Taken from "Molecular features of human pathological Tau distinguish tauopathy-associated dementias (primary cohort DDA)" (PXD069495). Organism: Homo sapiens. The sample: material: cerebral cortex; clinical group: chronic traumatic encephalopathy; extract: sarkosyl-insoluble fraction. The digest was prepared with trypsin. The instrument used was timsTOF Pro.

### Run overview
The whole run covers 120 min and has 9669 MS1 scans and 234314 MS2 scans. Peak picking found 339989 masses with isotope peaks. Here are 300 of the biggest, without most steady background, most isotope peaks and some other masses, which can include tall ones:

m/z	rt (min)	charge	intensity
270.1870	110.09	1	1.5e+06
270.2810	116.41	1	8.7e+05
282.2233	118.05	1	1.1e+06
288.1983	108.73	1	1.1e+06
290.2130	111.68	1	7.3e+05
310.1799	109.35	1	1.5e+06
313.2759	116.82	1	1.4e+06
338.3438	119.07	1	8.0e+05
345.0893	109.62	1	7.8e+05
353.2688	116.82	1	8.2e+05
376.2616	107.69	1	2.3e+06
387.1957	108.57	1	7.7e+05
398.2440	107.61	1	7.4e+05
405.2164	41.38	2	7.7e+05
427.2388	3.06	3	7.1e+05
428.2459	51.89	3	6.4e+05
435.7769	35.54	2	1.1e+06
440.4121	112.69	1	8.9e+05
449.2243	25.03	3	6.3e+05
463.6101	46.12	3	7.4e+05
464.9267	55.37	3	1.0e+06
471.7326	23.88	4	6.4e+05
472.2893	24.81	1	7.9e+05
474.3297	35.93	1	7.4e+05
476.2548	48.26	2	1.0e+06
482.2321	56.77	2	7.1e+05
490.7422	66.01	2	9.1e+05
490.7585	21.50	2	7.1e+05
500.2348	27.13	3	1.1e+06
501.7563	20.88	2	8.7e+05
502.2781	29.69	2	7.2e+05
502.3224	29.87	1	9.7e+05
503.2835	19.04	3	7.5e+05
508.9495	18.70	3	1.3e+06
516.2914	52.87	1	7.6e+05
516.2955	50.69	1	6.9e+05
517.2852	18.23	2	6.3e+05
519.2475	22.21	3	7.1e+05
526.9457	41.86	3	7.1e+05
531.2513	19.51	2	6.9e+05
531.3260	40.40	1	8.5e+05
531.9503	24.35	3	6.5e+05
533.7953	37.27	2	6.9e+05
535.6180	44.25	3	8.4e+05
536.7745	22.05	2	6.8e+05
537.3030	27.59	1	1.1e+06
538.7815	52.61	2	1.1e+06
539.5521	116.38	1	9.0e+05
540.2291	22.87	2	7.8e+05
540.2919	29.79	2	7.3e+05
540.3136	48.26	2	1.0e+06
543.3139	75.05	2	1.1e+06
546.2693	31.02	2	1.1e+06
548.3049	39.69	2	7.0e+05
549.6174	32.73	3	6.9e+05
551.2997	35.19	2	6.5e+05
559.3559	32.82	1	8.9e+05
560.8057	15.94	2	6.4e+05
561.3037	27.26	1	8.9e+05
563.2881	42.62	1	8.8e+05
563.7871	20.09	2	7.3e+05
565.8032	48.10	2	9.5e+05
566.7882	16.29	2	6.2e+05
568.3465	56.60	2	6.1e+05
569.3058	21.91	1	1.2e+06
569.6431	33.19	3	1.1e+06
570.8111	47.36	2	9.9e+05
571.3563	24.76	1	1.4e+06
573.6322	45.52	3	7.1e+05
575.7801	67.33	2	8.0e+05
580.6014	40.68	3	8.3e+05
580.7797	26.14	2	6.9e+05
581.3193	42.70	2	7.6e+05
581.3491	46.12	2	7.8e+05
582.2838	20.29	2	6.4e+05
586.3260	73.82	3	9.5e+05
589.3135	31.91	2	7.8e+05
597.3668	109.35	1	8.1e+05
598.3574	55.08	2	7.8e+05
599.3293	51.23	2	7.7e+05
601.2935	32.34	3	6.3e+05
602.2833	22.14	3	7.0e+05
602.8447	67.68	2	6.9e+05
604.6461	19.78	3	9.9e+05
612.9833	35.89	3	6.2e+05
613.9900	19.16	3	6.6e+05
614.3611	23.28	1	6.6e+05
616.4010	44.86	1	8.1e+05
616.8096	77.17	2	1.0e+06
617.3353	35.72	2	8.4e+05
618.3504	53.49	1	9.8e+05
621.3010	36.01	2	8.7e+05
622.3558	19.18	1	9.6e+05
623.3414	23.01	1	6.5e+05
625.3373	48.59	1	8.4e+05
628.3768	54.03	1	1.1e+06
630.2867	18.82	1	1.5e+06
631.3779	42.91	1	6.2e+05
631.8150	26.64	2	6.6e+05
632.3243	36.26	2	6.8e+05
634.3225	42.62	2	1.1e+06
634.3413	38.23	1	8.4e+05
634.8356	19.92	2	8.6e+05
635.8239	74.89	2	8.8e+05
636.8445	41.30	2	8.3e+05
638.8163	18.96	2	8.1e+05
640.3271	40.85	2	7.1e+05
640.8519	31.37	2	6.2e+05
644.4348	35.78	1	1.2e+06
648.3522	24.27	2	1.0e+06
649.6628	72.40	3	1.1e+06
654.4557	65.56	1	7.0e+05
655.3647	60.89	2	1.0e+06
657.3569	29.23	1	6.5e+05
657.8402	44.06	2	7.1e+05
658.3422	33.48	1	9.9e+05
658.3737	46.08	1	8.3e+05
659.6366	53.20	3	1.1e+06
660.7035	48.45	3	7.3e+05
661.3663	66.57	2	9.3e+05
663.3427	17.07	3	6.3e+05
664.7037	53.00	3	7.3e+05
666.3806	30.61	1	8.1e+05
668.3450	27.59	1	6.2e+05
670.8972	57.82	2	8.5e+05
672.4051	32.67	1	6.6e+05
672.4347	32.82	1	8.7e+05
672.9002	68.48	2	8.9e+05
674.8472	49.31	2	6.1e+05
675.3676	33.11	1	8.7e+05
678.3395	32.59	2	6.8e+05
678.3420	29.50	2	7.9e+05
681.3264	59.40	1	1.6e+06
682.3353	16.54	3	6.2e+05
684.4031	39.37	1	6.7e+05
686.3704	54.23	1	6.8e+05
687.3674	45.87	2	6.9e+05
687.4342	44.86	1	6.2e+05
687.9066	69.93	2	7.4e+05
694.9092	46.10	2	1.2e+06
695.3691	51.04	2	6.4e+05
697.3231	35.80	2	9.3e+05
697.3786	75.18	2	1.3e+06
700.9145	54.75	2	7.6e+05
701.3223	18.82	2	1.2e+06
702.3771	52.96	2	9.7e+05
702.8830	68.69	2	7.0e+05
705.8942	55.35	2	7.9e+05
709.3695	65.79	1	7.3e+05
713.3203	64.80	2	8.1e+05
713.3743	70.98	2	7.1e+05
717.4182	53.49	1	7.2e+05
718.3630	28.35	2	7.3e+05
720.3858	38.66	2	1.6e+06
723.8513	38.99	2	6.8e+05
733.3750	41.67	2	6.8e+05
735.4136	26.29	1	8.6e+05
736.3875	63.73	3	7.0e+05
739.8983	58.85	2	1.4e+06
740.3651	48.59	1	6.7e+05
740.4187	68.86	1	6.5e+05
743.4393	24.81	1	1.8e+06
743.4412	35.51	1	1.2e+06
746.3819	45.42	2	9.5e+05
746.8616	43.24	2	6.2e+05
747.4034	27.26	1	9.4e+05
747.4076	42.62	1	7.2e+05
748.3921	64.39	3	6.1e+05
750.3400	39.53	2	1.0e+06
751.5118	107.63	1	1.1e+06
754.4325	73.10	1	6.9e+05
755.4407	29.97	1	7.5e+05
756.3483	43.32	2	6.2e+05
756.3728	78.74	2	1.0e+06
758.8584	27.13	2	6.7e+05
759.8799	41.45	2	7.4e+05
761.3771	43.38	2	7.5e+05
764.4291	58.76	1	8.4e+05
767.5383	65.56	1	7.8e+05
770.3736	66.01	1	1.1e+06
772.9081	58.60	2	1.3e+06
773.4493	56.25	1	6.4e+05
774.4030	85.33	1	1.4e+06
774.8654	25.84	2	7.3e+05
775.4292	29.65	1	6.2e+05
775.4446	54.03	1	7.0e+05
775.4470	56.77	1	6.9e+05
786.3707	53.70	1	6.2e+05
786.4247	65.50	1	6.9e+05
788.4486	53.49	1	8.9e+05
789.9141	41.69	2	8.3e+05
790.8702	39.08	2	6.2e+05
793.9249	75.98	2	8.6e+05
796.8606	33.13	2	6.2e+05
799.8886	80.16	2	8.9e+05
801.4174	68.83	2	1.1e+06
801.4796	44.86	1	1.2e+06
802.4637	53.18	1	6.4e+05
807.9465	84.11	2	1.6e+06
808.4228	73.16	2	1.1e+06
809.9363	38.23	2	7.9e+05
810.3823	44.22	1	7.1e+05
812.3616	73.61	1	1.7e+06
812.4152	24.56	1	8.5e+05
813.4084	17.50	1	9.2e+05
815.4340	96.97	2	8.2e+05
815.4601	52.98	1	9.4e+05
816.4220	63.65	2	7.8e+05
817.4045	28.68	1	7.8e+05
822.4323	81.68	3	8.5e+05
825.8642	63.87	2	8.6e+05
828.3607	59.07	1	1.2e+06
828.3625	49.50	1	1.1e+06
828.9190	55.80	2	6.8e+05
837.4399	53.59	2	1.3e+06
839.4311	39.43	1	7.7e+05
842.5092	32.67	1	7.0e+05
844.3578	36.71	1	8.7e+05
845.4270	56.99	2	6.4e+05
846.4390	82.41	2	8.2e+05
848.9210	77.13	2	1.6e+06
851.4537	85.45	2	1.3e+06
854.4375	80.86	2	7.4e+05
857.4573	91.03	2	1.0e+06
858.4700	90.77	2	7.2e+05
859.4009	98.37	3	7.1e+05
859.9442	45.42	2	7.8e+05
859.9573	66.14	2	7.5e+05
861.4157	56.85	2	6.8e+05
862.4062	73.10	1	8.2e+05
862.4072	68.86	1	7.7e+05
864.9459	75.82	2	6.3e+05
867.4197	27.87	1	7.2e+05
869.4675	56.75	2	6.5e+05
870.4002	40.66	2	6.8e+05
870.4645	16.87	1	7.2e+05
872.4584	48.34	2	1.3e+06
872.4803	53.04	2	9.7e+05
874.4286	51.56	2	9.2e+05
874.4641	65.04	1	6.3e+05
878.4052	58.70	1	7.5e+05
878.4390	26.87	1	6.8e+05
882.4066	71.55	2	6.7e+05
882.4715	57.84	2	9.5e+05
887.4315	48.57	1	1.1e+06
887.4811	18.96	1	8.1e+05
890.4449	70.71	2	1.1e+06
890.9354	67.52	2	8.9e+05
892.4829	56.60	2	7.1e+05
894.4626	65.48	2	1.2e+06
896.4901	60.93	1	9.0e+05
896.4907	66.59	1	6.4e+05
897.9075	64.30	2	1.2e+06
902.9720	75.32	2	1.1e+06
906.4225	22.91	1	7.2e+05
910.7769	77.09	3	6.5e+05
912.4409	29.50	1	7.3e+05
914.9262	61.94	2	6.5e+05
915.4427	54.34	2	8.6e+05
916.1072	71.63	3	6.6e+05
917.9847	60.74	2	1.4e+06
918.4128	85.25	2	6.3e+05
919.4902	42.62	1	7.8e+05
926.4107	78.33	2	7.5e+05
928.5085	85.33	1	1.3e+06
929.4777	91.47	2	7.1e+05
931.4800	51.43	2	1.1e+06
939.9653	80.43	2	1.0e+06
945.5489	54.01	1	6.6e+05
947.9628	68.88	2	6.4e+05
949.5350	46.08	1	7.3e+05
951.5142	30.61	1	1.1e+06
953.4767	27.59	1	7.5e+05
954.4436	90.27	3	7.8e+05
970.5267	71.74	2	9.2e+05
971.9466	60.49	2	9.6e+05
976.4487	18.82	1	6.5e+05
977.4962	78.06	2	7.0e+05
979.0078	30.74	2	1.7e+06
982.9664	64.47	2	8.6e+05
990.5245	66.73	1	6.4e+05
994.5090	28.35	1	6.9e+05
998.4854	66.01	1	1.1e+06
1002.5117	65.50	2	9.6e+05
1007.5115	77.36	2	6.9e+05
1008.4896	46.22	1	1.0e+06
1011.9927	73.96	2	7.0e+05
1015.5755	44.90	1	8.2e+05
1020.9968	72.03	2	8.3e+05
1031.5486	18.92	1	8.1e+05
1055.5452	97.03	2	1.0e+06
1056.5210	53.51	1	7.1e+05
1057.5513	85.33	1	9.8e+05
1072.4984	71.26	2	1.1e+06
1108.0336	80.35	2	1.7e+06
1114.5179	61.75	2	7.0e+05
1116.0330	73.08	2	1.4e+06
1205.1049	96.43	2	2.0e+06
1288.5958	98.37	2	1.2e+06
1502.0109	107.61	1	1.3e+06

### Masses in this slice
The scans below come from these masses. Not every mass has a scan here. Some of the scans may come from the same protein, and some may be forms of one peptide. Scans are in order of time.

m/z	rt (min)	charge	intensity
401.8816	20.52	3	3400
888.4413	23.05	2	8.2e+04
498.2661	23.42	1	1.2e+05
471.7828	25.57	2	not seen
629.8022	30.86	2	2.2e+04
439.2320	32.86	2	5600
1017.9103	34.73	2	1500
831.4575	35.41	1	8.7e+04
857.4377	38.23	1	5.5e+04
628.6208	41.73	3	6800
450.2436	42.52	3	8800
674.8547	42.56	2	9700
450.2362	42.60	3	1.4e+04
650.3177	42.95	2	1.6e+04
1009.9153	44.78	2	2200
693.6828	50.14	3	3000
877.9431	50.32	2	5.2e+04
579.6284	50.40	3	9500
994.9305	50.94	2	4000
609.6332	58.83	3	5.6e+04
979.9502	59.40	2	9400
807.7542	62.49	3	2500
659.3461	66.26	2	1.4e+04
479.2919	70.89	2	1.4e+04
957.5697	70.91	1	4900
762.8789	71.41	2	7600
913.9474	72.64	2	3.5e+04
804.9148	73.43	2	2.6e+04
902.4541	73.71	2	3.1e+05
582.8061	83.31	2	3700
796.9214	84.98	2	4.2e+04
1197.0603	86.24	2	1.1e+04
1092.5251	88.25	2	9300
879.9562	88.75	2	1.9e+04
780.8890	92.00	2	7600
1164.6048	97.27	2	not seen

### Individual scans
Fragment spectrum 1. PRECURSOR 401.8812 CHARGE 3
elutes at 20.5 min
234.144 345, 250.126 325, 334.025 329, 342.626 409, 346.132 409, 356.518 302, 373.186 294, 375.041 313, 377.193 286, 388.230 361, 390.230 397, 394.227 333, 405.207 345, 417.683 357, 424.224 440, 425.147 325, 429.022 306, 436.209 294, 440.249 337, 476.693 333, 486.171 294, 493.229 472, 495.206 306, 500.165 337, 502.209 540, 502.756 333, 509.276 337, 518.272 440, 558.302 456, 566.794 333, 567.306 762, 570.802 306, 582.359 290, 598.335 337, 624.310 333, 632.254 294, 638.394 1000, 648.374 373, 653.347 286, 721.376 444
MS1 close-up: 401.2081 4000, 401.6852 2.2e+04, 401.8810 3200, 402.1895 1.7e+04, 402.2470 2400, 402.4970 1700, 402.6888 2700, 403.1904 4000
Fragment matches: 638.394 [y6+]; 518.272 [y9++]; 388.230 [y7++]; 509.276 [y9-H2O++]; 566.794 [y10++]
Best candidate: APEMHLIHAGK 50%; something unlisted 50%
Protein: Ryanodine receptor 2 (RYR2, Q92736), if the peptide is right

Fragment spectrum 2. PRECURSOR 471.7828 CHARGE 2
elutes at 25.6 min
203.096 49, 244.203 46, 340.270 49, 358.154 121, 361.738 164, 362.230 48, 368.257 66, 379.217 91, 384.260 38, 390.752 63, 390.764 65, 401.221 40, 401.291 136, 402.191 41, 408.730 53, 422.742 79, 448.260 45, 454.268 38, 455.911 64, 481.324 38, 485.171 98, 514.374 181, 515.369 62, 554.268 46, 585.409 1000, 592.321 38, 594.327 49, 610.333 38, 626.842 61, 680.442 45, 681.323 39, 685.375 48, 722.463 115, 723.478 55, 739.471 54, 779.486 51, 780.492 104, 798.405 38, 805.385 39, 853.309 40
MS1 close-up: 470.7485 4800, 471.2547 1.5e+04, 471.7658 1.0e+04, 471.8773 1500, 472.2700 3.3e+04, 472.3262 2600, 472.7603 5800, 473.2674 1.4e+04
Fragment matches: 585.409 [y5+]; 514.374 [y4+]; 361.738 [y6++]; 401.291 [y3+]; 358.154 [b3+]; 722.463 [y6+]; 779.486 [y7+]; 384.260 [y3-NH3+]
Best candidate: YGHAILLR 99%
Protein: Ryanodine receptor 2 (RYR2, Q92736) (or a close relative)

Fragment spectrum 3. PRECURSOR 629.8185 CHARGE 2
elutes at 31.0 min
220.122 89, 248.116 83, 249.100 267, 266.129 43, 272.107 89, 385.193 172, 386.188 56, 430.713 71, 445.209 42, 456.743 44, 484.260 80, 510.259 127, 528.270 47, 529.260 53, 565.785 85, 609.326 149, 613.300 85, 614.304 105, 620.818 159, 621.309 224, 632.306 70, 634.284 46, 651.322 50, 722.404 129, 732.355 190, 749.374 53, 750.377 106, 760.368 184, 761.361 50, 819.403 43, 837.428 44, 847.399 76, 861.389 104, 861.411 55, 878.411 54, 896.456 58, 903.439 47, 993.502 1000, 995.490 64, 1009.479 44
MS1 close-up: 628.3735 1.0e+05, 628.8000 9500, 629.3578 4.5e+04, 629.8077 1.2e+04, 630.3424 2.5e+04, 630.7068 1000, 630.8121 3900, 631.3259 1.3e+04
Fragment matches: 993.502 [y8+]; 249.100 [b2-NH3+]; 621.309 [p-NH3++]; 732.355 [b6-NH3+]; 760.368 [int PC(pam)LVEF]; 620.818 [p-H2O++]; 609.326 [y5+]; 722.404 [y6+]; 510.259 [y4+]; 861.389 [b7-NH3+]; 272.107 [int PC(pam)]; 565.785 [y9++]; 613.300 [int PC(pam)LVE]; 248.116 [b2-H2O+]; 484.260 [int PC(pam)LV]; 430.713 [b7-H2O++]; 632.306 [b5-H2O+]; 896.456 [y7+]; 878.411 [b7+]; 749.374 [b6+]; 266.129 [b2+]
Best candidate: QHPC(pam)LVEFSK 99%
Protein: Ryanodine receptor 2 (RYR2, Q92736) (or a close relative)

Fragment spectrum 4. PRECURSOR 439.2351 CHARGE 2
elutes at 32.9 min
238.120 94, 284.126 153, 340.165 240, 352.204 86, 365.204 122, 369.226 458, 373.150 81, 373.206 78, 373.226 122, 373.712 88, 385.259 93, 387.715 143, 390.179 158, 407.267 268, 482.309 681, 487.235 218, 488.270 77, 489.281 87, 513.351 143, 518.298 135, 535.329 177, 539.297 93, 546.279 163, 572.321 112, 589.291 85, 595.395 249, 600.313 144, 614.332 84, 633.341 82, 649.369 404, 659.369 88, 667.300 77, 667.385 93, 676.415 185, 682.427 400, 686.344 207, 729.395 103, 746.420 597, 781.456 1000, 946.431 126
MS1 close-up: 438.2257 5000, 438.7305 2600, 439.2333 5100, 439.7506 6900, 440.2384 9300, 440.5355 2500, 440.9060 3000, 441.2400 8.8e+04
Fragment matches: 746.420 [y6+]; 649.369 [y5+]; 407.267 [y3+]; 340.165 [int PNQ]; 487.235 [int PNQF]; 535.329 [y4+]; 390.179 [int NQF]; 600.313 [int PNQFL]; 518.298 [y4-NH3+]; 365.204 [y6-NH3++]; 729.395 [y6-NH3+]; 373.712 [y6++]
Best candidate: MPNQFLK 99%
Protein: Ryanodine receptor 2 (RYR2, Q92736)

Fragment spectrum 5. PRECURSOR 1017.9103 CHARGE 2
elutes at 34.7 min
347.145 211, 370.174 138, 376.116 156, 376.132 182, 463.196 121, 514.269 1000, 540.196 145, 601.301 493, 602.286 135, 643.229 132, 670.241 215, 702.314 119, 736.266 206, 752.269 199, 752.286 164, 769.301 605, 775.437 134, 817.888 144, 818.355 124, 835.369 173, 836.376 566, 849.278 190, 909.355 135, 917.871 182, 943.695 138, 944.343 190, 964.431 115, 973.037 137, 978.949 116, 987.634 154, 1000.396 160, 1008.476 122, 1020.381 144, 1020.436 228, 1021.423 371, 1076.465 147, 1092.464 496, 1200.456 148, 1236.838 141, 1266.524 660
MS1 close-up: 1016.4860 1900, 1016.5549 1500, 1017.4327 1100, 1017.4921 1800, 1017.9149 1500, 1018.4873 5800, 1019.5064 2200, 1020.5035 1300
Fragment matches: 514.269 [y5+]; 1266.524 [y12+]; 769.301 [b6+]; 1092.464 [y11+]; 601.301 [y6+]; 1021.423 [y10+]; 670.241 [b5+]; 752.269 [b6-NH3+]; 376.132 [b3+]; 835.369 [y8+]; 1200.456 [b10+]; 370.174 [int SPGQ]; 818.355 [y8-NH3+]; 964.431 [y9+]
Best candidate: SNC(pam)YMVC(pam)AGESM(ox)SPGQGR 99%
Protein: Ryanodine receptor 2 (RYR2, Q92736)

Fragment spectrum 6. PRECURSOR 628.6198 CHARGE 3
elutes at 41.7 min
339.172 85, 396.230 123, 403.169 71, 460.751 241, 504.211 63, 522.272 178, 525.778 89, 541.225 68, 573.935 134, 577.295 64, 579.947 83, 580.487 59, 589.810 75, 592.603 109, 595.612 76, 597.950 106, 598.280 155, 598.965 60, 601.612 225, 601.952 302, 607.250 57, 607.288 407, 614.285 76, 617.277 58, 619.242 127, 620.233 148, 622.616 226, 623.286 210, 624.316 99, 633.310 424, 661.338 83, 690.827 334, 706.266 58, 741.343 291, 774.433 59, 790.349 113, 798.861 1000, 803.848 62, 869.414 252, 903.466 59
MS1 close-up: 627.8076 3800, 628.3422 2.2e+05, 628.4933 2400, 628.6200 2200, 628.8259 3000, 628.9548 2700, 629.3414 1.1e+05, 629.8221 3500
Fragment matches: 798.861 [y13++]; 633.310 [y10++]; 690.827 [y11++]; 741.343 [y12++]; 460.751 [y7++]; 622.616 [p-H2O+++]; 522.272 [y4+]; 619.242 [b5+]; 396.230 [y6++]; 790.349 [y13-NH3++]; 624.316 [y10-H2O++]; 661.338 [y5-NH3+]; 403.169 [b3+]; 504.211 [b4+]; 774.433 [y6-NH3+]; 903.466 [y7-NH3+]; 706.266 [b6+]
Best candidate: (fo)-MKDTDSEEEIREAFR 90%
Protein: Calmodulin-1 (CALM1, P0DP23)

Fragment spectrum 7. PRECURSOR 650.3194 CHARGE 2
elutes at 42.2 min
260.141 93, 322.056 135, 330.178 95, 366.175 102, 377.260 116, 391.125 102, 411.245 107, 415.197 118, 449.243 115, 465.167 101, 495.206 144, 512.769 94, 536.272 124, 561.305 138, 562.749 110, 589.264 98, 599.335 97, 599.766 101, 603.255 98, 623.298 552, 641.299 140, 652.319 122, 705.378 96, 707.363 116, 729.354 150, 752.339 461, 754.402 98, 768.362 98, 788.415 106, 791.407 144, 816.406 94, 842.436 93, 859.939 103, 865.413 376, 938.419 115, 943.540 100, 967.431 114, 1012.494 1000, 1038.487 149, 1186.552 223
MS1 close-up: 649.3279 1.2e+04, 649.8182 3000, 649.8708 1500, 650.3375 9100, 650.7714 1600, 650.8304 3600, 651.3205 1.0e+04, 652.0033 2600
Fragment matches: 1012.494 [y9+]; 623.298 [y6+]; 752.339 [y7+]; 865.413 [b7+]; 1186.552 [y10+]; 641.299 [p-H2O++]; 536.272 [y5+]; 330.178 [y3-H2O+]; 260.141 [a2+]
Best candidate: LC(pam)FLESTSNSK 99%
Protein: Ryanodine receptor 2 (RYR2, Q92736)

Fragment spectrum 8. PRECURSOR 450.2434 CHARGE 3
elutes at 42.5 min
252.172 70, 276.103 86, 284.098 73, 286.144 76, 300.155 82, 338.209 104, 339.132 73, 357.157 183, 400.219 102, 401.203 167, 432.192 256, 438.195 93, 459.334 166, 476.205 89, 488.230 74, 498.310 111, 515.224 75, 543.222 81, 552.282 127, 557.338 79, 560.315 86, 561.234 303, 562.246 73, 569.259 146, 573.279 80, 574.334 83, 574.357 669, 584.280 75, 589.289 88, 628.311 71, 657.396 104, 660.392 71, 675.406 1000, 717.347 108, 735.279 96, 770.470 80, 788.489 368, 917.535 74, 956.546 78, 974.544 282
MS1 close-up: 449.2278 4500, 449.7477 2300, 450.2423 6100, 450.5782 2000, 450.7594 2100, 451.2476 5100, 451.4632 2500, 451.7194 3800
Fragment matches: 675.406 [y6+]; 574.357 [y5+]; 788.489 [y7+]; 561.234 [b5+]; 974.544 [y9+]; 432.192 [b4+]; 357.157 [b3-H2O+]; 401.203 [int GEIT]; 459.334 [y4+]; 338.209 [y6++]; 657.396 [y6-H2O+]; 276.103 [b2+]; 300.155 [int GEI]; 543.222 [b5-H2O+]; 770.470 [y7-H2O+]; 557.338 [y5-NH3+]; 956.546 [y9-H2O+]; 917.535 [y8+]
Best candidate: C(pam)TVGEITDALKK 99%
Protein: Methylmalonyl-CoA mutase, mitochondrial (MMUT, P22033)

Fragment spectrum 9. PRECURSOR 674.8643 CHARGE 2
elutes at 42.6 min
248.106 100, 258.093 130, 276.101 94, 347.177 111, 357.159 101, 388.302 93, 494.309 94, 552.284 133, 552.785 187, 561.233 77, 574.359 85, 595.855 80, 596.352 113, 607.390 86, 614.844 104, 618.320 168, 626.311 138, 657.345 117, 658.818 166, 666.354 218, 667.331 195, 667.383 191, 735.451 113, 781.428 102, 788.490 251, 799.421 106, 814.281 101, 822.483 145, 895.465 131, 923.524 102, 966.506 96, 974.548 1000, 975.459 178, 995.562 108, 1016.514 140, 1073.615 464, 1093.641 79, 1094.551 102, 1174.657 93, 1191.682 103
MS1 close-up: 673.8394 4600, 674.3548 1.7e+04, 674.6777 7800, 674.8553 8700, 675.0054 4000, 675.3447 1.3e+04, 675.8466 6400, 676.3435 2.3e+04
The same neutral mass as scan 8, in a different charge state and at about the same time. Recurring here: scan 8's b2+, b5+, y5+, y7+ and y9+.
Fragment matches: 974.548 [y9+]; 1073.615 [y10+]; 788.490 [y7+]; 666.354 [p-NH3++]; 258.093 [b2-H2O+]; 347.177 [a3+]; 357.159 [b3-H2O+]; 248.106 [a2+]; 276.101 [b2+]; 1174.657 [y11+]; 574.359 [y5+]; 561.233 [b5+]
Best candidate: C(pam)TVGEITDALKK 90%
Protein: Methylmalonyl-CoA mutase, mitochondrial (MMUT, P22033)

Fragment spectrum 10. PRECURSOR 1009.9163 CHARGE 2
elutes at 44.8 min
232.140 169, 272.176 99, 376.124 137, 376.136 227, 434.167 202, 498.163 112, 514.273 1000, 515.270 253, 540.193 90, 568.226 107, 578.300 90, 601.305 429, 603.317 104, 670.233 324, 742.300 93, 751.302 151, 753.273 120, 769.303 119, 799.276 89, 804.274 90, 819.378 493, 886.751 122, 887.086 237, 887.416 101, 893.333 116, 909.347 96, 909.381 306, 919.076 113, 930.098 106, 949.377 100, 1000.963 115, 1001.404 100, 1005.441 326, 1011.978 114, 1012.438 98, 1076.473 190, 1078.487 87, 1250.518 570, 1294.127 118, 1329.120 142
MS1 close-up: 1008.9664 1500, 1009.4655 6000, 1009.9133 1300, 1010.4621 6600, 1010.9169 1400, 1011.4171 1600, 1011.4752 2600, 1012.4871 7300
Compared with scan 5, the neutral mass is about 15.99 Da lighter. Shared peaks include scan 5's b3+, b5+, b6+, y5+ and y6+. Shifted by that mass: scan 5's y8+ to 819.378, y10+ to 1005.441, y11+ to 1076.473, y12+ to 1250.518.
Fragment matches: 514.273 [y5+]; 1250.518 [y12+]; 819.378 [y8+]; 601.305 [y6+]; 1005.441 [y10+]; 670.233 [b5+]; 909.381 [y16++]; 1076.473 [y11+]; 232.140 [y2+]; 376.124 [b3+]; 769.303 [b6+]; 568.226 [int C(pam)YMV]; 1001.404 [p-NH3++]
Best candidate: SNC(pam)YMVC(pam)AGESMSPGQGR 99%
Protein: Ryanodine receptor 2 (RYR2, Q92736)

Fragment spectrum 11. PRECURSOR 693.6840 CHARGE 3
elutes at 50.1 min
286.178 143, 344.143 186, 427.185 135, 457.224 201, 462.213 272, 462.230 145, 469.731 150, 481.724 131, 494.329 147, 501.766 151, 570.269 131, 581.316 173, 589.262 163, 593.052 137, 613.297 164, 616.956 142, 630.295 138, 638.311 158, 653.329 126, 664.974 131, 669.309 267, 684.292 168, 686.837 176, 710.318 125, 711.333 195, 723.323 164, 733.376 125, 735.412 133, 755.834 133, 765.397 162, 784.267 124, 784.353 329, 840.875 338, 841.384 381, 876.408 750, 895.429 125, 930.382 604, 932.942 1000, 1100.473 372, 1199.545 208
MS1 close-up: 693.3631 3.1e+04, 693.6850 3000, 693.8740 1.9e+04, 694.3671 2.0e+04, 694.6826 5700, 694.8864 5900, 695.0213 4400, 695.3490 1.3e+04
Fragment matches: 932.942 [y17++]; 876.408 [y16++]; 930.382 [y8+]; 841.384 [y15++ M+1]; 1100.473 [y10+]; 840.875 [y15++]; 784.353 [y14++]; 462.213 [y4+]; 1199.545 [y11+]; 494.329 [b5-H2O+]; 755.834 [y13++]; 710.318 [y6-H2O+]
Best candidate: TLLALGC(pam)HVGISDEHAEDK 99%
Protein: Ryanodine receptor 2 (RYR2, Q92736)

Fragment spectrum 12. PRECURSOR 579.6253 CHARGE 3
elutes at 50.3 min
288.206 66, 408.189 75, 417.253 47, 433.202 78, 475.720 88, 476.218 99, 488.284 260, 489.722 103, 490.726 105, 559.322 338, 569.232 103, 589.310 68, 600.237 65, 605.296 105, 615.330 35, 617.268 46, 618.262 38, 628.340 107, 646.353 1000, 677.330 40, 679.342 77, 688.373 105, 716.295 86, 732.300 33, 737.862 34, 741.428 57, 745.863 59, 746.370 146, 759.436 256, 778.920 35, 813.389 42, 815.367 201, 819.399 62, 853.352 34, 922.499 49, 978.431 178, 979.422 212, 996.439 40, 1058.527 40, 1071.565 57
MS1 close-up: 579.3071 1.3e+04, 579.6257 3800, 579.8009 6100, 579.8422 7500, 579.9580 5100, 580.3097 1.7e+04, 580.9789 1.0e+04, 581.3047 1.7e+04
Fragment matches: 646.353 [y6+]; 559.322 [y5+]; 488.284 [y4+]; 759.436 [y7+]; 815.367 [b8+]; 978.431 [b9+]; 628.340 [y6-H2O+]; 489.722 [b9++]; 679.342 [y13-H2O++]; 408.189 [b8++]; 288.206 [y2+]; 819.399 [y15++]; 745.863 [y14++]; 741.428 [y7-H2O+]; 922.499 [y8+]
Best candidate: VFDKD(-h2o)GNGYISAAELR 30%; VFD(-h2o)KDGNGYISAAELR 30%; something unlisted 40%
Protein: Calmodulin-1 (CALM1, P0DP23), if the peptide is right

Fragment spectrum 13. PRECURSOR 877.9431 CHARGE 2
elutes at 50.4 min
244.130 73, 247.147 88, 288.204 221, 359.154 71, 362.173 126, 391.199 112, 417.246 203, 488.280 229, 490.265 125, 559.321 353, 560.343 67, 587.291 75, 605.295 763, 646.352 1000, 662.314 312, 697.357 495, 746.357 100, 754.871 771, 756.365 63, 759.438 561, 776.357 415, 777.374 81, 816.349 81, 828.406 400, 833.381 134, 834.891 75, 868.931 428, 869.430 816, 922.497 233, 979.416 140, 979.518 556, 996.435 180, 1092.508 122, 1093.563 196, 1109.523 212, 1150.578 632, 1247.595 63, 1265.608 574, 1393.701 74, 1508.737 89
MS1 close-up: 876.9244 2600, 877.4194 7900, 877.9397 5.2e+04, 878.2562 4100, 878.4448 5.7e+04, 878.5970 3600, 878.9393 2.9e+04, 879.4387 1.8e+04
Fragment matches: 646.352 [y6+]; 869.430 [p-NH3++]; 754.871 [y14++]; 605.295 [b5+]; 1150.578 [y11+]; 1265.608 [y12+]; 759.438 [y7+]; 979.518 [y9+]; 697.357 [y13++]; 868.931 [p-H2O++]; 776.357 [b7+]; 828.406 [y15++]; 559.321 [y5+]; 662.314 [b6+]; 922.497 [y8+]; 488.280 [y4+]; 288.204 [y2+]; 1109.523 [b10+]; 417.246 [y3+]; 1093.563 [y10+]; 996.435 [b9+]; 979.416 [b9-NH3+]; 833.381 [b8+]; 362.173 [b3+]; 490.265 [b4+]; 1092.508 [b10-NH3+]; 391.199 [int FDK]; 746.357 [y14-NH3++]; 1508.737 [y14+]; 247.147 [b2+]; 816.349 [b8-NH3+]; 587.291 [b5-H2O+]; 1393.701 [y13+]; 244.130 [int DK]; 359.154 [int DKD]; 1247.595 [y12-H2O+]
Best candidate: VFDKDGNGYISAAELR 99%
Protein: Calmodulin-1 (CALM1, P0DP23)

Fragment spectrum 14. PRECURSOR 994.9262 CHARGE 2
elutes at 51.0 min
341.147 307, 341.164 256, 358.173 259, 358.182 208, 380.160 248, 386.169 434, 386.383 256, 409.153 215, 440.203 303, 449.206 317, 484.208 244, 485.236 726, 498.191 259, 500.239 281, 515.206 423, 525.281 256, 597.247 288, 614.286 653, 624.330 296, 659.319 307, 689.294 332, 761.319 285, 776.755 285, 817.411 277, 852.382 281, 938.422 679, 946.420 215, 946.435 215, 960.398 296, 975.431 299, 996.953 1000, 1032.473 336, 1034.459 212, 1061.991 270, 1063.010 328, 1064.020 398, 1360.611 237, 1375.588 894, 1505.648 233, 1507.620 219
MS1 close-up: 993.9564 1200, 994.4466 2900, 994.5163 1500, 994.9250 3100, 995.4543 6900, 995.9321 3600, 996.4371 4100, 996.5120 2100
Fragment matches: 1375.588 [y12+]; 485.236 [b5+]; 614.286 [b6+]; 386.169 [b4+]; 1032.473 [y9+]; 597.247 [b6-NH3+]; 358.173 [a4+]
Best candidate: DGNVVEPDMSAGFC(pam)PDHK 60%; something unlisted 40%
Protein: Ryanodine receptor 2 (RYR2, Q92736), if the peptide is right

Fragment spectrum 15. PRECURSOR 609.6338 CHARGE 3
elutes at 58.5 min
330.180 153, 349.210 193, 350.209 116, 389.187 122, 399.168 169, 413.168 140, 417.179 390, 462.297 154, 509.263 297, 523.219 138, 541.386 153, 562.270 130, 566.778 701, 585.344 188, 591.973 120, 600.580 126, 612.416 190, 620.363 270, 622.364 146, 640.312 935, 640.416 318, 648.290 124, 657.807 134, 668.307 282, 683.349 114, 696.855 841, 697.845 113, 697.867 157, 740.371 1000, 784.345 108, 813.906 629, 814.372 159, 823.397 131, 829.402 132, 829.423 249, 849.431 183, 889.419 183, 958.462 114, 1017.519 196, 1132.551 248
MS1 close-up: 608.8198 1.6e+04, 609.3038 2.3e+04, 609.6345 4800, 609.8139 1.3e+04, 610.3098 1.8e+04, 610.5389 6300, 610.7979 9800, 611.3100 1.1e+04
Fragment matches: 740.371 [y14++]; 640.312 [y12++]; 696.855 [y13++]; 566.778 [y11++]; 813.906 [y15++]; 417.179 [b4-H2O+]; 509.263 [y10++]; 620.363 [y6+]; 1132.551 [y11+]; 1017.519 [y10+]; 349.210 [y3+]; 849.431 [y16++]; 889.419 [y9+]; 462.297 [y4+]
Best candidate: EAFSLFDKD(-h2o)GDGTITTK 45%; EAFSLFDKDGD(-h2o)GTITTK 40%; something unlisted 15%
Protein: Calmodulin-1 (CALM1, P0DP23)

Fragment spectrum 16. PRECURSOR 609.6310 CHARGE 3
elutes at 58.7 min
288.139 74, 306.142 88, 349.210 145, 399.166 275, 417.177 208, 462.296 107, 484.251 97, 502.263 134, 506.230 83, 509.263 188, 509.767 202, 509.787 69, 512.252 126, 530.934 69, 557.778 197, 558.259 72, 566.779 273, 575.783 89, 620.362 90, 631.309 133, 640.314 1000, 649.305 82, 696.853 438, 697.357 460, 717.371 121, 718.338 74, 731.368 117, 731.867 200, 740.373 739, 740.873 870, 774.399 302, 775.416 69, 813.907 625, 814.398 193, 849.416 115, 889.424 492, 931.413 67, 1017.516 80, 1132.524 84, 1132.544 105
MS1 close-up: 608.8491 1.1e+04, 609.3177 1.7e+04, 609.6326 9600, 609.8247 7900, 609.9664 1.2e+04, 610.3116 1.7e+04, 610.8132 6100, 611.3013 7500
Fragment matches: no assignments
Best candidate: no reliable match

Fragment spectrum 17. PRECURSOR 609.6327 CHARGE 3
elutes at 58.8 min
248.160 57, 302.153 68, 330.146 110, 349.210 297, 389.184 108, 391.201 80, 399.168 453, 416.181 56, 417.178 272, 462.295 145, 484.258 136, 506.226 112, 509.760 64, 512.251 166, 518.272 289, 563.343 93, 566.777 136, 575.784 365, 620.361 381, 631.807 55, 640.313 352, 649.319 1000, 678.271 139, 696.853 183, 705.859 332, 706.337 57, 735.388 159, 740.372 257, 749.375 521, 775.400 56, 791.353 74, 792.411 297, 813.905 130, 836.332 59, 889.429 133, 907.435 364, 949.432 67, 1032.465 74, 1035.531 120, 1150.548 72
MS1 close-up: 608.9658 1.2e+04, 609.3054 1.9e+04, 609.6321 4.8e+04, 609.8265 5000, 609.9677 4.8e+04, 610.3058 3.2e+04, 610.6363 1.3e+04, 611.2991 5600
Fragment matches: 649.319 [y12++]; 749.375 [y14++]; 399.168 [b4-H2O+]; 620.361 [y6+]; 575.784 [y11++]; 907.435 [y9+]; 640.313 [y12-H2O++]; 705.859 [y13++]; 792.411 [y8+]; 349.210 [y3+]; 518.272 [y10++]; 417.178 [b4+]; 740.372 [y14-H2O++]; 696.853 [y13-H2O++]; 512.251 [b5-H2O+]; 735.388 [y7+]; 462.295 [y4+]; 566.777 [y11-H2O++]; 889.429 [y9-H2O+]; 813.905 [y15-H2O++]; 1035.531 [y10+]; 506.226 [int FDKD]; 330.146 [b3+]; 389.184 [a4+]; 563.343 [y5+]; 391.201 [int FDK]; 1150.548 [y11+]; 302.153 [a3+]; 509.760 [y10-NH3++]; 248.160 [y2+]; 416.181 [int DKDG]
Best candidate: (pyro)-EAFSLFDKDGDGTITTK 55%; something unlisted 45%
Protein: Calmodulin-1 (CALM1, P0DP23), if the peptide is right

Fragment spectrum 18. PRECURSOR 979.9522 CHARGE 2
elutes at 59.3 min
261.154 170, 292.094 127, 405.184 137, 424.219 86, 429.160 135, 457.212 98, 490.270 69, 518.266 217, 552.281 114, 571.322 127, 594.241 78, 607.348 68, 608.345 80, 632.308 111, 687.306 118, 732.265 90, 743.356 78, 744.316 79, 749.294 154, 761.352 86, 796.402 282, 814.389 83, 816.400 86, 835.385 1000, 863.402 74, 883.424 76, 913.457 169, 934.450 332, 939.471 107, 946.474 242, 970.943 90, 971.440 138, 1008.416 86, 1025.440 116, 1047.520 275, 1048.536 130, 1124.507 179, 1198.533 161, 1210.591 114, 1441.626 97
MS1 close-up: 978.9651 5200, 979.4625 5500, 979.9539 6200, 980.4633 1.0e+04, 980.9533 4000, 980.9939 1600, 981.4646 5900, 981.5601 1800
Fragment matches: 835.385 [y7+]; 934.450 [y8+]; 1124.507 [b9+]; 749.294 [b6+]; 971.440 [p-NH3++]; 1025.440 [b8+]; 1210.591 [y10+]; 732.265 [b6-NH3+]; 970.943 [p-H2O++]; 1008.416 [b8-NH3+]
Best candidate: LMM(ox)NNEYIVPMTEETK 65%; LM(ox)MNNEYIVPMTEETK 25%
Protein: Ryanodine receptor 2 (RYR2, Q92736)

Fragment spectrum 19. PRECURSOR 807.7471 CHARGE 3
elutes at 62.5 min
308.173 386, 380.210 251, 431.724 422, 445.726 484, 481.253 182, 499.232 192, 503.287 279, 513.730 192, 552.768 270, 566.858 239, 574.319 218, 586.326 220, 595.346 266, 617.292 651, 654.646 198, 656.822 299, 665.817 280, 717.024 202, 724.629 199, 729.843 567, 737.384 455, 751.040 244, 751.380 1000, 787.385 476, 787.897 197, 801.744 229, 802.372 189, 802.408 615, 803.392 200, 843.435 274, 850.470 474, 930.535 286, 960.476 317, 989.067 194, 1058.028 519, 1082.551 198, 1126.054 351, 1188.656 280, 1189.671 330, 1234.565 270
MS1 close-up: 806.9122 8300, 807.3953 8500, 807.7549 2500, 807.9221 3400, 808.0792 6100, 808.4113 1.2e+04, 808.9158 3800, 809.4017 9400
Fragment matches: 617.292 [b11++]; 729.843 [b13++]; 445.726 [b8++]; 850.470 [y7+]; 737.384 [y6+]; 308.173 [b3+]; 1126.054 [y19++]; 665.817 [b12++]; 1188.656 [y10+]; 503.287 [y4+]; 552.768 [b10++]; 801.744 [p-H2O+++]; 586.326 [y10-NH3++]; 574.319 [y5+]
Best candidate: VAHALC(pam)SHVDEPQLLYAIENK 99%
Protein: Ryanodine receptor 2 (RYR2, Q92736)

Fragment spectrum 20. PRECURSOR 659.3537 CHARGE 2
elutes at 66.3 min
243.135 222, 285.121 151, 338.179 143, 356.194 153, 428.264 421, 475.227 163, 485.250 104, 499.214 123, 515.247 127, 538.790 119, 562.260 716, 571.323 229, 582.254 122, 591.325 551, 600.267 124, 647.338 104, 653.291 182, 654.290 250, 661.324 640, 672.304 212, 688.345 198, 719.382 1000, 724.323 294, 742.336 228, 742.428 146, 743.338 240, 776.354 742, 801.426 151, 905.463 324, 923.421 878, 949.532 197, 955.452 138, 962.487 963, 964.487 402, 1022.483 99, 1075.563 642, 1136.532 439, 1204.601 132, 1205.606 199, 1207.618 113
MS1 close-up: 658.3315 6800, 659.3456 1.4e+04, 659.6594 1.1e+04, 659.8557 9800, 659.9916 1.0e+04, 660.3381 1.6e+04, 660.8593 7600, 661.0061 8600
Fragment matches: 719.382 [y6+]; 962.487 [y8+]; 1075.563 [y9+]; 591.325 [y5+]; 428.264 [y4+]; 905.463 [y7+]; 243.135 [b2+]; 1204.601 [y10+]; 485.250 [int LGWQ]
Best candidate: IELGWQYGPVR 99%
Protein: Ryanodine receptor 2 (RYR2, Q92736)

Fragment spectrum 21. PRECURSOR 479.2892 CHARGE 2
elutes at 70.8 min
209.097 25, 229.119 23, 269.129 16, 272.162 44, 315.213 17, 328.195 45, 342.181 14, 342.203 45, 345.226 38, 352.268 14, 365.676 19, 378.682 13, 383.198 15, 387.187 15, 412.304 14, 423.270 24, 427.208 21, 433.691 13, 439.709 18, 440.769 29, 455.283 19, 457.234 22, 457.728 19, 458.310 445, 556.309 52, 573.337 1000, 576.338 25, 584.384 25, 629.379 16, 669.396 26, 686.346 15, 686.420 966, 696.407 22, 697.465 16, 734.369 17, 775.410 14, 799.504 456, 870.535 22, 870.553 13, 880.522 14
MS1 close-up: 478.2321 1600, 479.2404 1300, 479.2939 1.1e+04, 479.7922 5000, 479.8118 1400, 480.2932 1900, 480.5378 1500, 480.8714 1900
Fragment matches: 573.337 [y5+]; 686.420 [y6+]; 799.504 [y7+]; 458.310 [y4+]; 556.309 [y5-NH3+]; 328.195 [y3-NH3+]; 342.203 [int LID]; 272.162 [b3+]; 345.226 [y3+]; 669.396 [y6-NH3+]; 229.119 [int ID]; 870.535 [y8+]
Best candidate: SALIDLLGR 99%
Protein: Ryanodine receptor 2 (RYR2, Q92736) (or a close relative)

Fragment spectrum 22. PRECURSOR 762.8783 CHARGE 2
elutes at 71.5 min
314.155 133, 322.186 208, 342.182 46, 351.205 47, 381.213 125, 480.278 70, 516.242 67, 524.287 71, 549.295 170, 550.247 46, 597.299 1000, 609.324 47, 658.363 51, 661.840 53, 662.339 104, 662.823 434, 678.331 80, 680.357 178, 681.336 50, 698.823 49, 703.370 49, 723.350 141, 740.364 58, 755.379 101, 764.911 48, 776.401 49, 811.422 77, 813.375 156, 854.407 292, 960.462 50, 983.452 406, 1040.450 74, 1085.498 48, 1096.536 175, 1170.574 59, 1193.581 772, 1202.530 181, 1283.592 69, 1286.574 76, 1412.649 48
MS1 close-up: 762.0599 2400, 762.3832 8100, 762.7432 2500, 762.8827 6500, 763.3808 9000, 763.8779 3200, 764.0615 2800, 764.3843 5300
Fragment matches: 597.299 [y10++]; 1193.581 [y10+]; 662.823 [y11++]; 983.452 [y8+]; 854.407 [y7+]; 680.357 [y6+]; 1096.536 [y9+]; 314.155 [b3-H2O+]; 381.213 [y3+]; 662.339 [y6-H2O+]; 524.287 [b5-H2O+]; 480.278 [y4+]; 609.324 [y5+]; 342.182 [int MPI]
Best candidate: LSMPIEC(pam)AEVFSK 99%
Protein: Ryanodine receptor 2 (RYR2, Q92736)

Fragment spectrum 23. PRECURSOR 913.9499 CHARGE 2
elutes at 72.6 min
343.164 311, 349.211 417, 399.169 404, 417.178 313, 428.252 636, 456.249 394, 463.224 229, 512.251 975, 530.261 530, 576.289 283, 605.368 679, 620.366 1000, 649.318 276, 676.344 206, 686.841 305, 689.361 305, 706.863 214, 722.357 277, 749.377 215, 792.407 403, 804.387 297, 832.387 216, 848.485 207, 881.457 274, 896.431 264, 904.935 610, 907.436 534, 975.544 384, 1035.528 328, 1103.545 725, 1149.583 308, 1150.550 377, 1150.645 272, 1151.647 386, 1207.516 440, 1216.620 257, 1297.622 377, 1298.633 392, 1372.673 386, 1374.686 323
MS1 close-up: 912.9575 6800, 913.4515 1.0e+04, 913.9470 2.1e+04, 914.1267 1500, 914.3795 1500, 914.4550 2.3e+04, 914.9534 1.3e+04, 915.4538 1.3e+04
Fragment matches: 620.366 [y6+]; 512.251 [b5-H2O+]; 904.935 [p-H2O++]; 907.436 [y9+]; 530.261 [b5+]; 1207.516 [b11+]; 349.211 [y3+]; 399.169 [b4-H2O+]; 792.407 [y8+]; 1298.633 [y12+ M+1]; 1150.550 [y11+]; 1297.622 [y12+]; 1035.528 [y10+]; 417.178 [b4+]; 649.318 [y12++]; 832.387 [b16-NH3++]; 749.377 [y14++]
Best candidate: (pyro)-EAFSLFDKDGDGTITTK 75%; something unlisted 25%
Protein: Calmodulin-1 (CALM1, P0DP23), if the peptide is right

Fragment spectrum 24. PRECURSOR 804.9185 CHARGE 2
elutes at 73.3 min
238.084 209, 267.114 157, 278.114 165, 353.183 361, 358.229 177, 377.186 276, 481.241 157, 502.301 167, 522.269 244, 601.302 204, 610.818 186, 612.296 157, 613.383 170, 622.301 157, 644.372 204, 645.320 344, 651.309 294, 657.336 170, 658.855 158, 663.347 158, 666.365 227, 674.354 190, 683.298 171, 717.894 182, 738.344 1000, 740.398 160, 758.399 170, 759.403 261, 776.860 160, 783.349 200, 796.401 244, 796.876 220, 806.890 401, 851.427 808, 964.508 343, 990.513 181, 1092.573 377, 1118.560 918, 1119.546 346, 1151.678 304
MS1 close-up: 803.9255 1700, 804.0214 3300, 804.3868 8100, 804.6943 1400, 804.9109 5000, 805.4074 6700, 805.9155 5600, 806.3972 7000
Fragment matches: 738.344 [y6+]; 851.427 [y7+]; 1092.573 [y9+]; 645.320 [b6+]; 964.508 [y8+]; 651.309 [y5+]; 522.269 [y4+]; 796.401 [p-NH3++]; 610.818 [y10++]; 717.894 [y12++]; 758.399 [b7+]; 740.398 [b7-H2O+]; 658.855 [y11-NH3++]
Best candidate: SSTLQQLISETM(ox)VR 99%
Protein: Ryanodine receptor 2 (RYR2, Q92736)

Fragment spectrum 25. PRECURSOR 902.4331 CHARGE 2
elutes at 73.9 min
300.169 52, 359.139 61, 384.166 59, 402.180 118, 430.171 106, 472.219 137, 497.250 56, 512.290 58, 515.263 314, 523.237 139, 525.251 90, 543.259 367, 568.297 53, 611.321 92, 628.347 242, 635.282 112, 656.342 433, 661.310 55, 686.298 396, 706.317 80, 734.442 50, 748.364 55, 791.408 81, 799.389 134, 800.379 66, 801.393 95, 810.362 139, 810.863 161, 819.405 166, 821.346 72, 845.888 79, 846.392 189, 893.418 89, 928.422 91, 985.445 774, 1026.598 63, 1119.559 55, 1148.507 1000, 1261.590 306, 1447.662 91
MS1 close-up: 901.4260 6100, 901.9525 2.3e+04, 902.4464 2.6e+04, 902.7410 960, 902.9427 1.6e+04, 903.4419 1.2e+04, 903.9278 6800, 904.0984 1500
Fragment matches: 1148.507 [y10+]; 985.445 [y9+]; 656.342 [b6+]; 686.298 [y6+]; 543.259 [b5+]; 515.263 [a5+]; 1261.590 [y11+]; 628.347 [a6+]; 819.405 [b7+]; 810.863 [y14++ M+1]; 810.362 [y14++]; 523.237 [y5+]; 472.219 [int N(deam)GWI]; 799.389 [y7+]; 430.171 [int AN(deam)GW]; 801.393 [b7-H2O+]; 928.422 [y8+]; 1447.662 [y12+]; 525.251 [b5-H2O+]; 893.418 [p-H2O++]; 791.408 [a7+]; 845.888 [y15++]; 300.169 [int WI]
Best candidate: LAN(deam)GWIYGEIYSDSSK 95%
Protein: Ryanodine receptor 2 (RYR2, Q92736)

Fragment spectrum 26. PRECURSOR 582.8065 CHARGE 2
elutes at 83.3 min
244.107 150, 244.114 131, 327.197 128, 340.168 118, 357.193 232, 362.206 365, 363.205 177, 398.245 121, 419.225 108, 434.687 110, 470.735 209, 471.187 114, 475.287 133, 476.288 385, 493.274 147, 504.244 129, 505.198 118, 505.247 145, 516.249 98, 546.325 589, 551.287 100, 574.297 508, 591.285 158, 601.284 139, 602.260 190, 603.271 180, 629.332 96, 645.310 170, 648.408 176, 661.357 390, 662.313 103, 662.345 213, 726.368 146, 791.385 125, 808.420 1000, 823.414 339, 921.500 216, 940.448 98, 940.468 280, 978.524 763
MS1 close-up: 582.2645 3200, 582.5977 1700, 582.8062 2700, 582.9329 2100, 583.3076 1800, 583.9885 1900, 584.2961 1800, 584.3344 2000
Fragment matches: 808.420 [y7+]; 978.524 [y9+]; 546.325 [y5+]; 574.297 [p-NH3++]; 661.357 [y6+]; 362.206 [y3+]; 357.193 [b3+]; 921.500 [y8+]; 244.107 [b2+]; 601.284 [b5-H2O+]; 475.287 [y4+]; 791.385 [y7-NH3+]
Best candidate: WGIFDALSQK 99%
Protein: Ryanodine receptor 2 (RYR2, Q92736)

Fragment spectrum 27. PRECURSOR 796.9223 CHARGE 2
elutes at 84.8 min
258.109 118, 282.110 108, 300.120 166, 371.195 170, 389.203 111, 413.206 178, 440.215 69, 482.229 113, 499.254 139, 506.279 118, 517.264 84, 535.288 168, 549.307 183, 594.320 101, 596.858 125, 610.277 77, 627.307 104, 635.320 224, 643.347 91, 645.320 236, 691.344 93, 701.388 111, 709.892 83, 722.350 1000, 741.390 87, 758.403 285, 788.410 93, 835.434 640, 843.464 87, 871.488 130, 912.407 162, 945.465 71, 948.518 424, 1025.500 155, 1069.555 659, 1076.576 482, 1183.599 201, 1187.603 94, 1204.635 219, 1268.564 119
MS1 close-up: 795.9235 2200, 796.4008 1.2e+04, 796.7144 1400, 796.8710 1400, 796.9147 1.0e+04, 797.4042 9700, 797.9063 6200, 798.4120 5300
Relative to scan 24, this peptide measures about 15.99 Da lighter. The peaks in common include scan 24's b6+ and b7+. Shifted by that mass: that scan's y4+ to 506.279, y5+ to 635.320, y6+ to 722.350, y7+ to 835.434, y8+ to 948.518.
Fragment matches: 722.350 [y6+]; 1069.555 [b10-H2O+]; 835.434 [y7+]; 1076.576 [y9+]; 948.518 [y8+]; 758.403 [b7+]; 645.320 [b6+]; 635.320 [y5+]; 1204.635 [y10+]; 371.195 [b4-H2O+]; 499.254 [b5-H2O+]; 871.488 [b8+]; 258.109 [b3-H2O+]; 506.279 [y4+]; 389.203 [b4+]; 627.307 [b6-H2O+]; 1187.603 [y10-NH3+]; 788.410 [p-NH3++]; 517.264 [b5+]; 709.892 [y12++]
Best candidate: SSTLQQLISETMVR 99%
Protein: Ryanodine receptor 2 (RYR2, Q92736)

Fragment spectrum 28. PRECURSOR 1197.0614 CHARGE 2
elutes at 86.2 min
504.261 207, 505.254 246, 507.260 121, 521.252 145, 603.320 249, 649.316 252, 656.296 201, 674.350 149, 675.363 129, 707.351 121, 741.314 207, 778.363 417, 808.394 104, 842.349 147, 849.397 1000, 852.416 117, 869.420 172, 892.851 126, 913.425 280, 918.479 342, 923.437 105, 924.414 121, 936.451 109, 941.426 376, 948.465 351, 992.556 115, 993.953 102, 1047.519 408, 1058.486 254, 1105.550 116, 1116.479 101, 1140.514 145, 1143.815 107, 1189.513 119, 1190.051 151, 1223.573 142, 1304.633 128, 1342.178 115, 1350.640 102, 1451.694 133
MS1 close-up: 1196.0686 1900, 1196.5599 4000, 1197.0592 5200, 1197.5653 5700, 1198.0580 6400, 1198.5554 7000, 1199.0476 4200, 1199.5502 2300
Fragment matches: 1047.519 [y9+]; 918.479 [y8+]; 603.320 [y5+]; 869.420 [b7+]; 674.350 [y6+]; 507.260 [b4-H2O+]
Best candidate: YFTIC(pam)GLQEGYEPFAVNTNR 90%
Protein: Ryanodine receptor 2 (RYR2, Q92736)
Likely co-fragmented peptide: IYEDYGTVFDQLVAEQSGTEK (2+), giving 521.252 [y5+]; 649.316 [y6+]; 842.349 [b7+]; 849.397 [y8+]; 941.426 [b8+]; 948.465 [y9+]; 1304.633 [y12+]; 1451.694 [y13+]

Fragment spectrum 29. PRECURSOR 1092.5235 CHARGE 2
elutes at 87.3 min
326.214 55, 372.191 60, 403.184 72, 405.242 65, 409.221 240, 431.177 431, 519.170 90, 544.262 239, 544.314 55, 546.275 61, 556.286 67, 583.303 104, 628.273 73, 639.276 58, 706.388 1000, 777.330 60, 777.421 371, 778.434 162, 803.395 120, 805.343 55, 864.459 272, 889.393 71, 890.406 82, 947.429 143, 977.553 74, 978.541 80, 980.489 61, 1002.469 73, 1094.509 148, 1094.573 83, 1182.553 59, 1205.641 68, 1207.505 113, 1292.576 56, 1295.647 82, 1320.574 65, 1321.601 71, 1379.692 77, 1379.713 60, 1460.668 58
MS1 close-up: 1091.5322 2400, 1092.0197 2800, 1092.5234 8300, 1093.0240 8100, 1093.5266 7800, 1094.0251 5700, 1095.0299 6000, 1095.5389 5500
Fragment matches: 706.388 [y6+]; 431.177 [b4+]; 777.421 [y7+]; 864.459 [y8+]; 409.221 [y3+]; 544.262 [b5+]; 1207.505 [b10+]; 1379.692 [y12+]; 977.553 [y9+]; 403.184 [a4+]; 1205.641 [y11+]; 1320.574 [b11+]; 1460.668 [b13-H2O+]; 805.343 [b7+]
Best candidate: TDDVISC(pam)C(pam)LDLSAPSISFR 99%
Protein: Ryanodine receptor 2 (RYR2, Q92736)
Likely co-fragmented peptide: GGSDSDASLVITDLTLEDYGR (2+), giving 519.170 [b6+]; 639.276 [y5+]; 889.393 [b10+]; 1002.469 [b11+]; 1295.647 [y11+]

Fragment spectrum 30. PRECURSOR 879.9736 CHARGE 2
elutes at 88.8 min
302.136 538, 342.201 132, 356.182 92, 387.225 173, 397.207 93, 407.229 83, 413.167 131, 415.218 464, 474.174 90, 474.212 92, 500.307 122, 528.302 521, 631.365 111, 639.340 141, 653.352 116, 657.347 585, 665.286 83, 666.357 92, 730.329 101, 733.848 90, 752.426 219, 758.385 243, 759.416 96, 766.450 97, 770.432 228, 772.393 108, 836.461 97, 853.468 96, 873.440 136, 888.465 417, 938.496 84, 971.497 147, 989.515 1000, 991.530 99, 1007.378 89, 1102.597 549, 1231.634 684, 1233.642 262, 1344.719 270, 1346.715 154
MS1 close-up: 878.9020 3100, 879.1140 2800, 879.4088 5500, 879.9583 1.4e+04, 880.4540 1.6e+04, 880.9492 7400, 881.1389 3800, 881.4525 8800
Fragment matches: 989.515 [y8+]; 1231.634 [y10+]; 657.347 [b6+]; 1102.597 [y9+]; 302.136 [b3+]; 528.302 [b5+]; 415.218 [b4+]; 888.465 [y7+]; 1344.719 [y11+]; 770.432 [b7+]; 752.426 [b7-H2O+]; 387.225 [a4+]; 971.497 [y8-H2O+]; 639.340 [b6-H2O+]; 342.201 [int DIL]; 500.307 [a5+]; 631.365 [y5+]; 836.461 [y14++]; 759.416 [y6+]; 853.468 [b8-H2O+]; 397.207 [b4-H2O+]
Best candidate: SVDILELTEQEELLK 99%
Protein: Ryanodine receptor 2 (RYR2, Q92736)

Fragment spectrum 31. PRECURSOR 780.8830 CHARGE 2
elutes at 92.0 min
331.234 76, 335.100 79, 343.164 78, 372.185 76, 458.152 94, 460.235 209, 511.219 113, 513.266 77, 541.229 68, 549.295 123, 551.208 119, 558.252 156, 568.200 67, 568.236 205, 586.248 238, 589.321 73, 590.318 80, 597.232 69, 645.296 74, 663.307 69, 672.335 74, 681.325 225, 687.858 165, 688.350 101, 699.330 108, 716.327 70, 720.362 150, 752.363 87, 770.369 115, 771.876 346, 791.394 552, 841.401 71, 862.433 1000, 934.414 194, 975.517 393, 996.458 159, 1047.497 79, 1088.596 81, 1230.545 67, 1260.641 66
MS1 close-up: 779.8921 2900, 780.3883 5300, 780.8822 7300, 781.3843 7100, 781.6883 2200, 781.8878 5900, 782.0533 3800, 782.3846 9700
Fragment matches: 862.433 [y8+]; 791.394 [y7+]; 975.517 [y9+]; 771.876 [p-H2O++]; 586.248 [b7+]; 681.325 [b8-H2O+]; 568.236 [b7-H2O+]; 687.858 [y14++]; 558.252 [a7+]; 720.362 [y6+]; 770.369 [b9+]; 699.330 [b8+]; 752.363 [y15++]; 1088.596 [y10+]; 331.234 [y3+]; 589.321 [y5+]; 841.401 [b10+]; 1230.545 [b13+]; 1260.641 [y12+]
Best candidate: GEGGN(deam)GLLAAMEEAIK 98%
Protein: Ryanodine receptor 2 (RYR2, Q92736)

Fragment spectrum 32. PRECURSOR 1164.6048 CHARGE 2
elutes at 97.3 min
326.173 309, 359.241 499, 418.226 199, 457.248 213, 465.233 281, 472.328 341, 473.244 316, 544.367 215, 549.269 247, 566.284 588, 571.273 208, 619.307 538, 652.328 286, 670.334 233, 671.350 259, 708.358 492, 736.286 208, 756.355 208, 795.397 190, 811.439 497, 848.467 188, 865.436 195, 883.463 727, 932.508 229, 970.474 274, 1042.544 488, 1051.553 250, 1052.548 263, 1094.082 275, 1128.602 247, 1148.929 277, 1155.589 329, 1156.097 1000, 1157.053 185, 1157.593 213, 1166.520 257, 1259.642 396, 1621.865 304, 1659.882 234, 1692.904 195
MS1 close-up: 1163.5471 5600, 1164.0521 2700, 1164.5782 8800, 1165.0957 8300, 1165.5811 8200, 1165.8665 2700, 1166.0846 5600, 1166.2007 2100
Fragment matches: 1156.097 [p-NH3++]; 883.463 [b10+]; 359.241 [y3+]; 1259.642 [y11+]; 472.328 [y4+]; 1155.589 [p-H2O++]; 326.173 [int PLD]; 652.328 [b7-H2O+]; 970.474 [b11+]; 1052.548 [b12-H2O+ M+1]; 671.350 [y12-NH3++]; 1051.553 [b12-H2O+]; 1128.602 [y10+]; 670.334 [b7+]; 571.273 [b6+]; 865.436 [b10-H2O+]
Best candidate: GSTPLDVAAASVMDNNELALALR 90%
Protein: Ryanodine receptor 2 (RYR2, Q92736)

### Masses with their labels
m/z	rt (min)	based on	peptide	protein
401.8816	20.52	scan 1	APEMHLIHAGK (uncertain)	RYR2, if the peptide is right
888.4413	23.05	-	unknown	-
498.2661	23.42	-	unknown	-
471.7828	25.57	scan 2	YGHAILLR	RYR2 (or a close relative)
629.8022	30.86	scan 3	QHPC(pam)LVEFSK	RYR2 (or a close relative)
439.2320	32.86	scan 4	MPNQFLK	RYR2
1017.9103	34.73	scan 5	SNC(pam)YMVC(pam)AGESM(ox)SPGQGR	RYR2
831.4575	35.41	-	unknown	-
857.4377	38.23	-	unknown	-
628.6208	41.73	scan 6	(fo)-MKDTDSEEEIREAFR	CALM1
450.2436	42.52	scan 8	C(pam)TVGEITDALKK	MMUT
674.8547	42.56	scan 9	C(pam)TVGEITDALKK	MMUT
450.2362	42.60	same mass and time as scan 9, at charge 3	C(pam)TVGEITDALKK	MMUT
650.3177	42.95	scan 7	LC(pam)FLESTSNSK	RYR2
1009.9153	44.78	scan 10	SNC(pam)YMVC(pam)AGESMSPGQGR	RYR2
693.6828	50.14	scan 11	TLLALGC(pam)HVGISDEHAEDK	RYR2
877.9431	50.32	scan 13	VFDKDGNGYISAAELR	CALM1
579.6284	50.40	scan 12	VFDKD(-h2o)GNGYISAAELR (only a guess)	CALM1, if the peptide is right
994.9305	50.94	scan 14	DGNVVEPDMSAGFC(pam)PDHK (uncertain)	RYR2, if the peptide is right
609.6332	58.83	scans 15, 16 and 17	(pyro)-EAFSLFDKDGDGTITTK (uncertain)	CALM1, if the peptide is right
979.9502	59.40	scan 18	LMM(ox)NNEYIVPMTEETK (site uncertain)	RYR2
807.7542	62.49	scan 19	VAHALC(pam)SHVDEPQLLYAIENK	RYR2
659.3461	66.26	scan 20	IELGWQYGPVR	RYR2
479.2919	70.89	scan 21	SALIDLLGR	RYR2 (or a close relative)
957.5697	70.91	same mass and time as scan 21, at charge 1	SALIDLLGR	RYR2 (or a close relative)
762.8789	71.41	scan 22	LSMPIEC(pam)AEVFSK	RYR2
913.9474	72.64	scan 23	(pyro)-EAFSLFDKDGDGTITTK (uncertain)	CALM1, if the peptide is right
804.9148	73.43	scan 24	SSTLQQLISETM(ox)VR	RYR2
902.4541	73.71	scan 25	LAN(deam)GWIYGEIYSDSSK	RYR2
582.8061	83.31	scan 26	WGIFDALSQK	RYR2
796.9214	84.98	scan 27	SSTLQQLISETMVR	RYR2
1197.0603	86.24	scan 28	YFTIC(pam)GLQEGYEPFAVNTNR	RYR2
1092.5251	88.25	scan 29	TDDVISC(pam)C(pam)LDLSAPSISFR	RYR2
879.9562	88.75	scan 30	SVDILELTEQEELLK	RYR2
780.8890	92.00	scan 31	GEGGN(deam)GLLAAMEEAIK	RYR2
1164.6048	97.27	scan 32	GSTPLDVAAASVMDNNELALALR	RYR2

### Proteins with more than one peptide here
- Scans 2, 3, 4, 5, 7, 10, 11, 18, 19, 20, 21, 22, 24, 25, 26, 27, 28, 29, 30, 31 and 32: 19 peptides of Ryanodine receptor 2 (RYR2, Q92736). These scans cover residues 46-56, 115-122, 751-769, 898-908, 914-923, 942-960, 1226-1245, 1304-1316, 1483-1500, 1599-1605, 1638-1652, 1672-1692, 1719-1734, 2055-2068, 2236-2258, 2337-2352, 2393-2401, 2646-2655 and 2737-2752 of its 4967 residues. 3 of the peptides could also come from a close relative. Scans 1 and 14 may belong here too.
- Scans 6, 13 and 15: 3 peptides of Calmodulin-1 (CALM1, P0DP23). These scans cover residues 15-31 and 77-107 of its 149 residues. Scans 12, 17 and 23 may belong here too.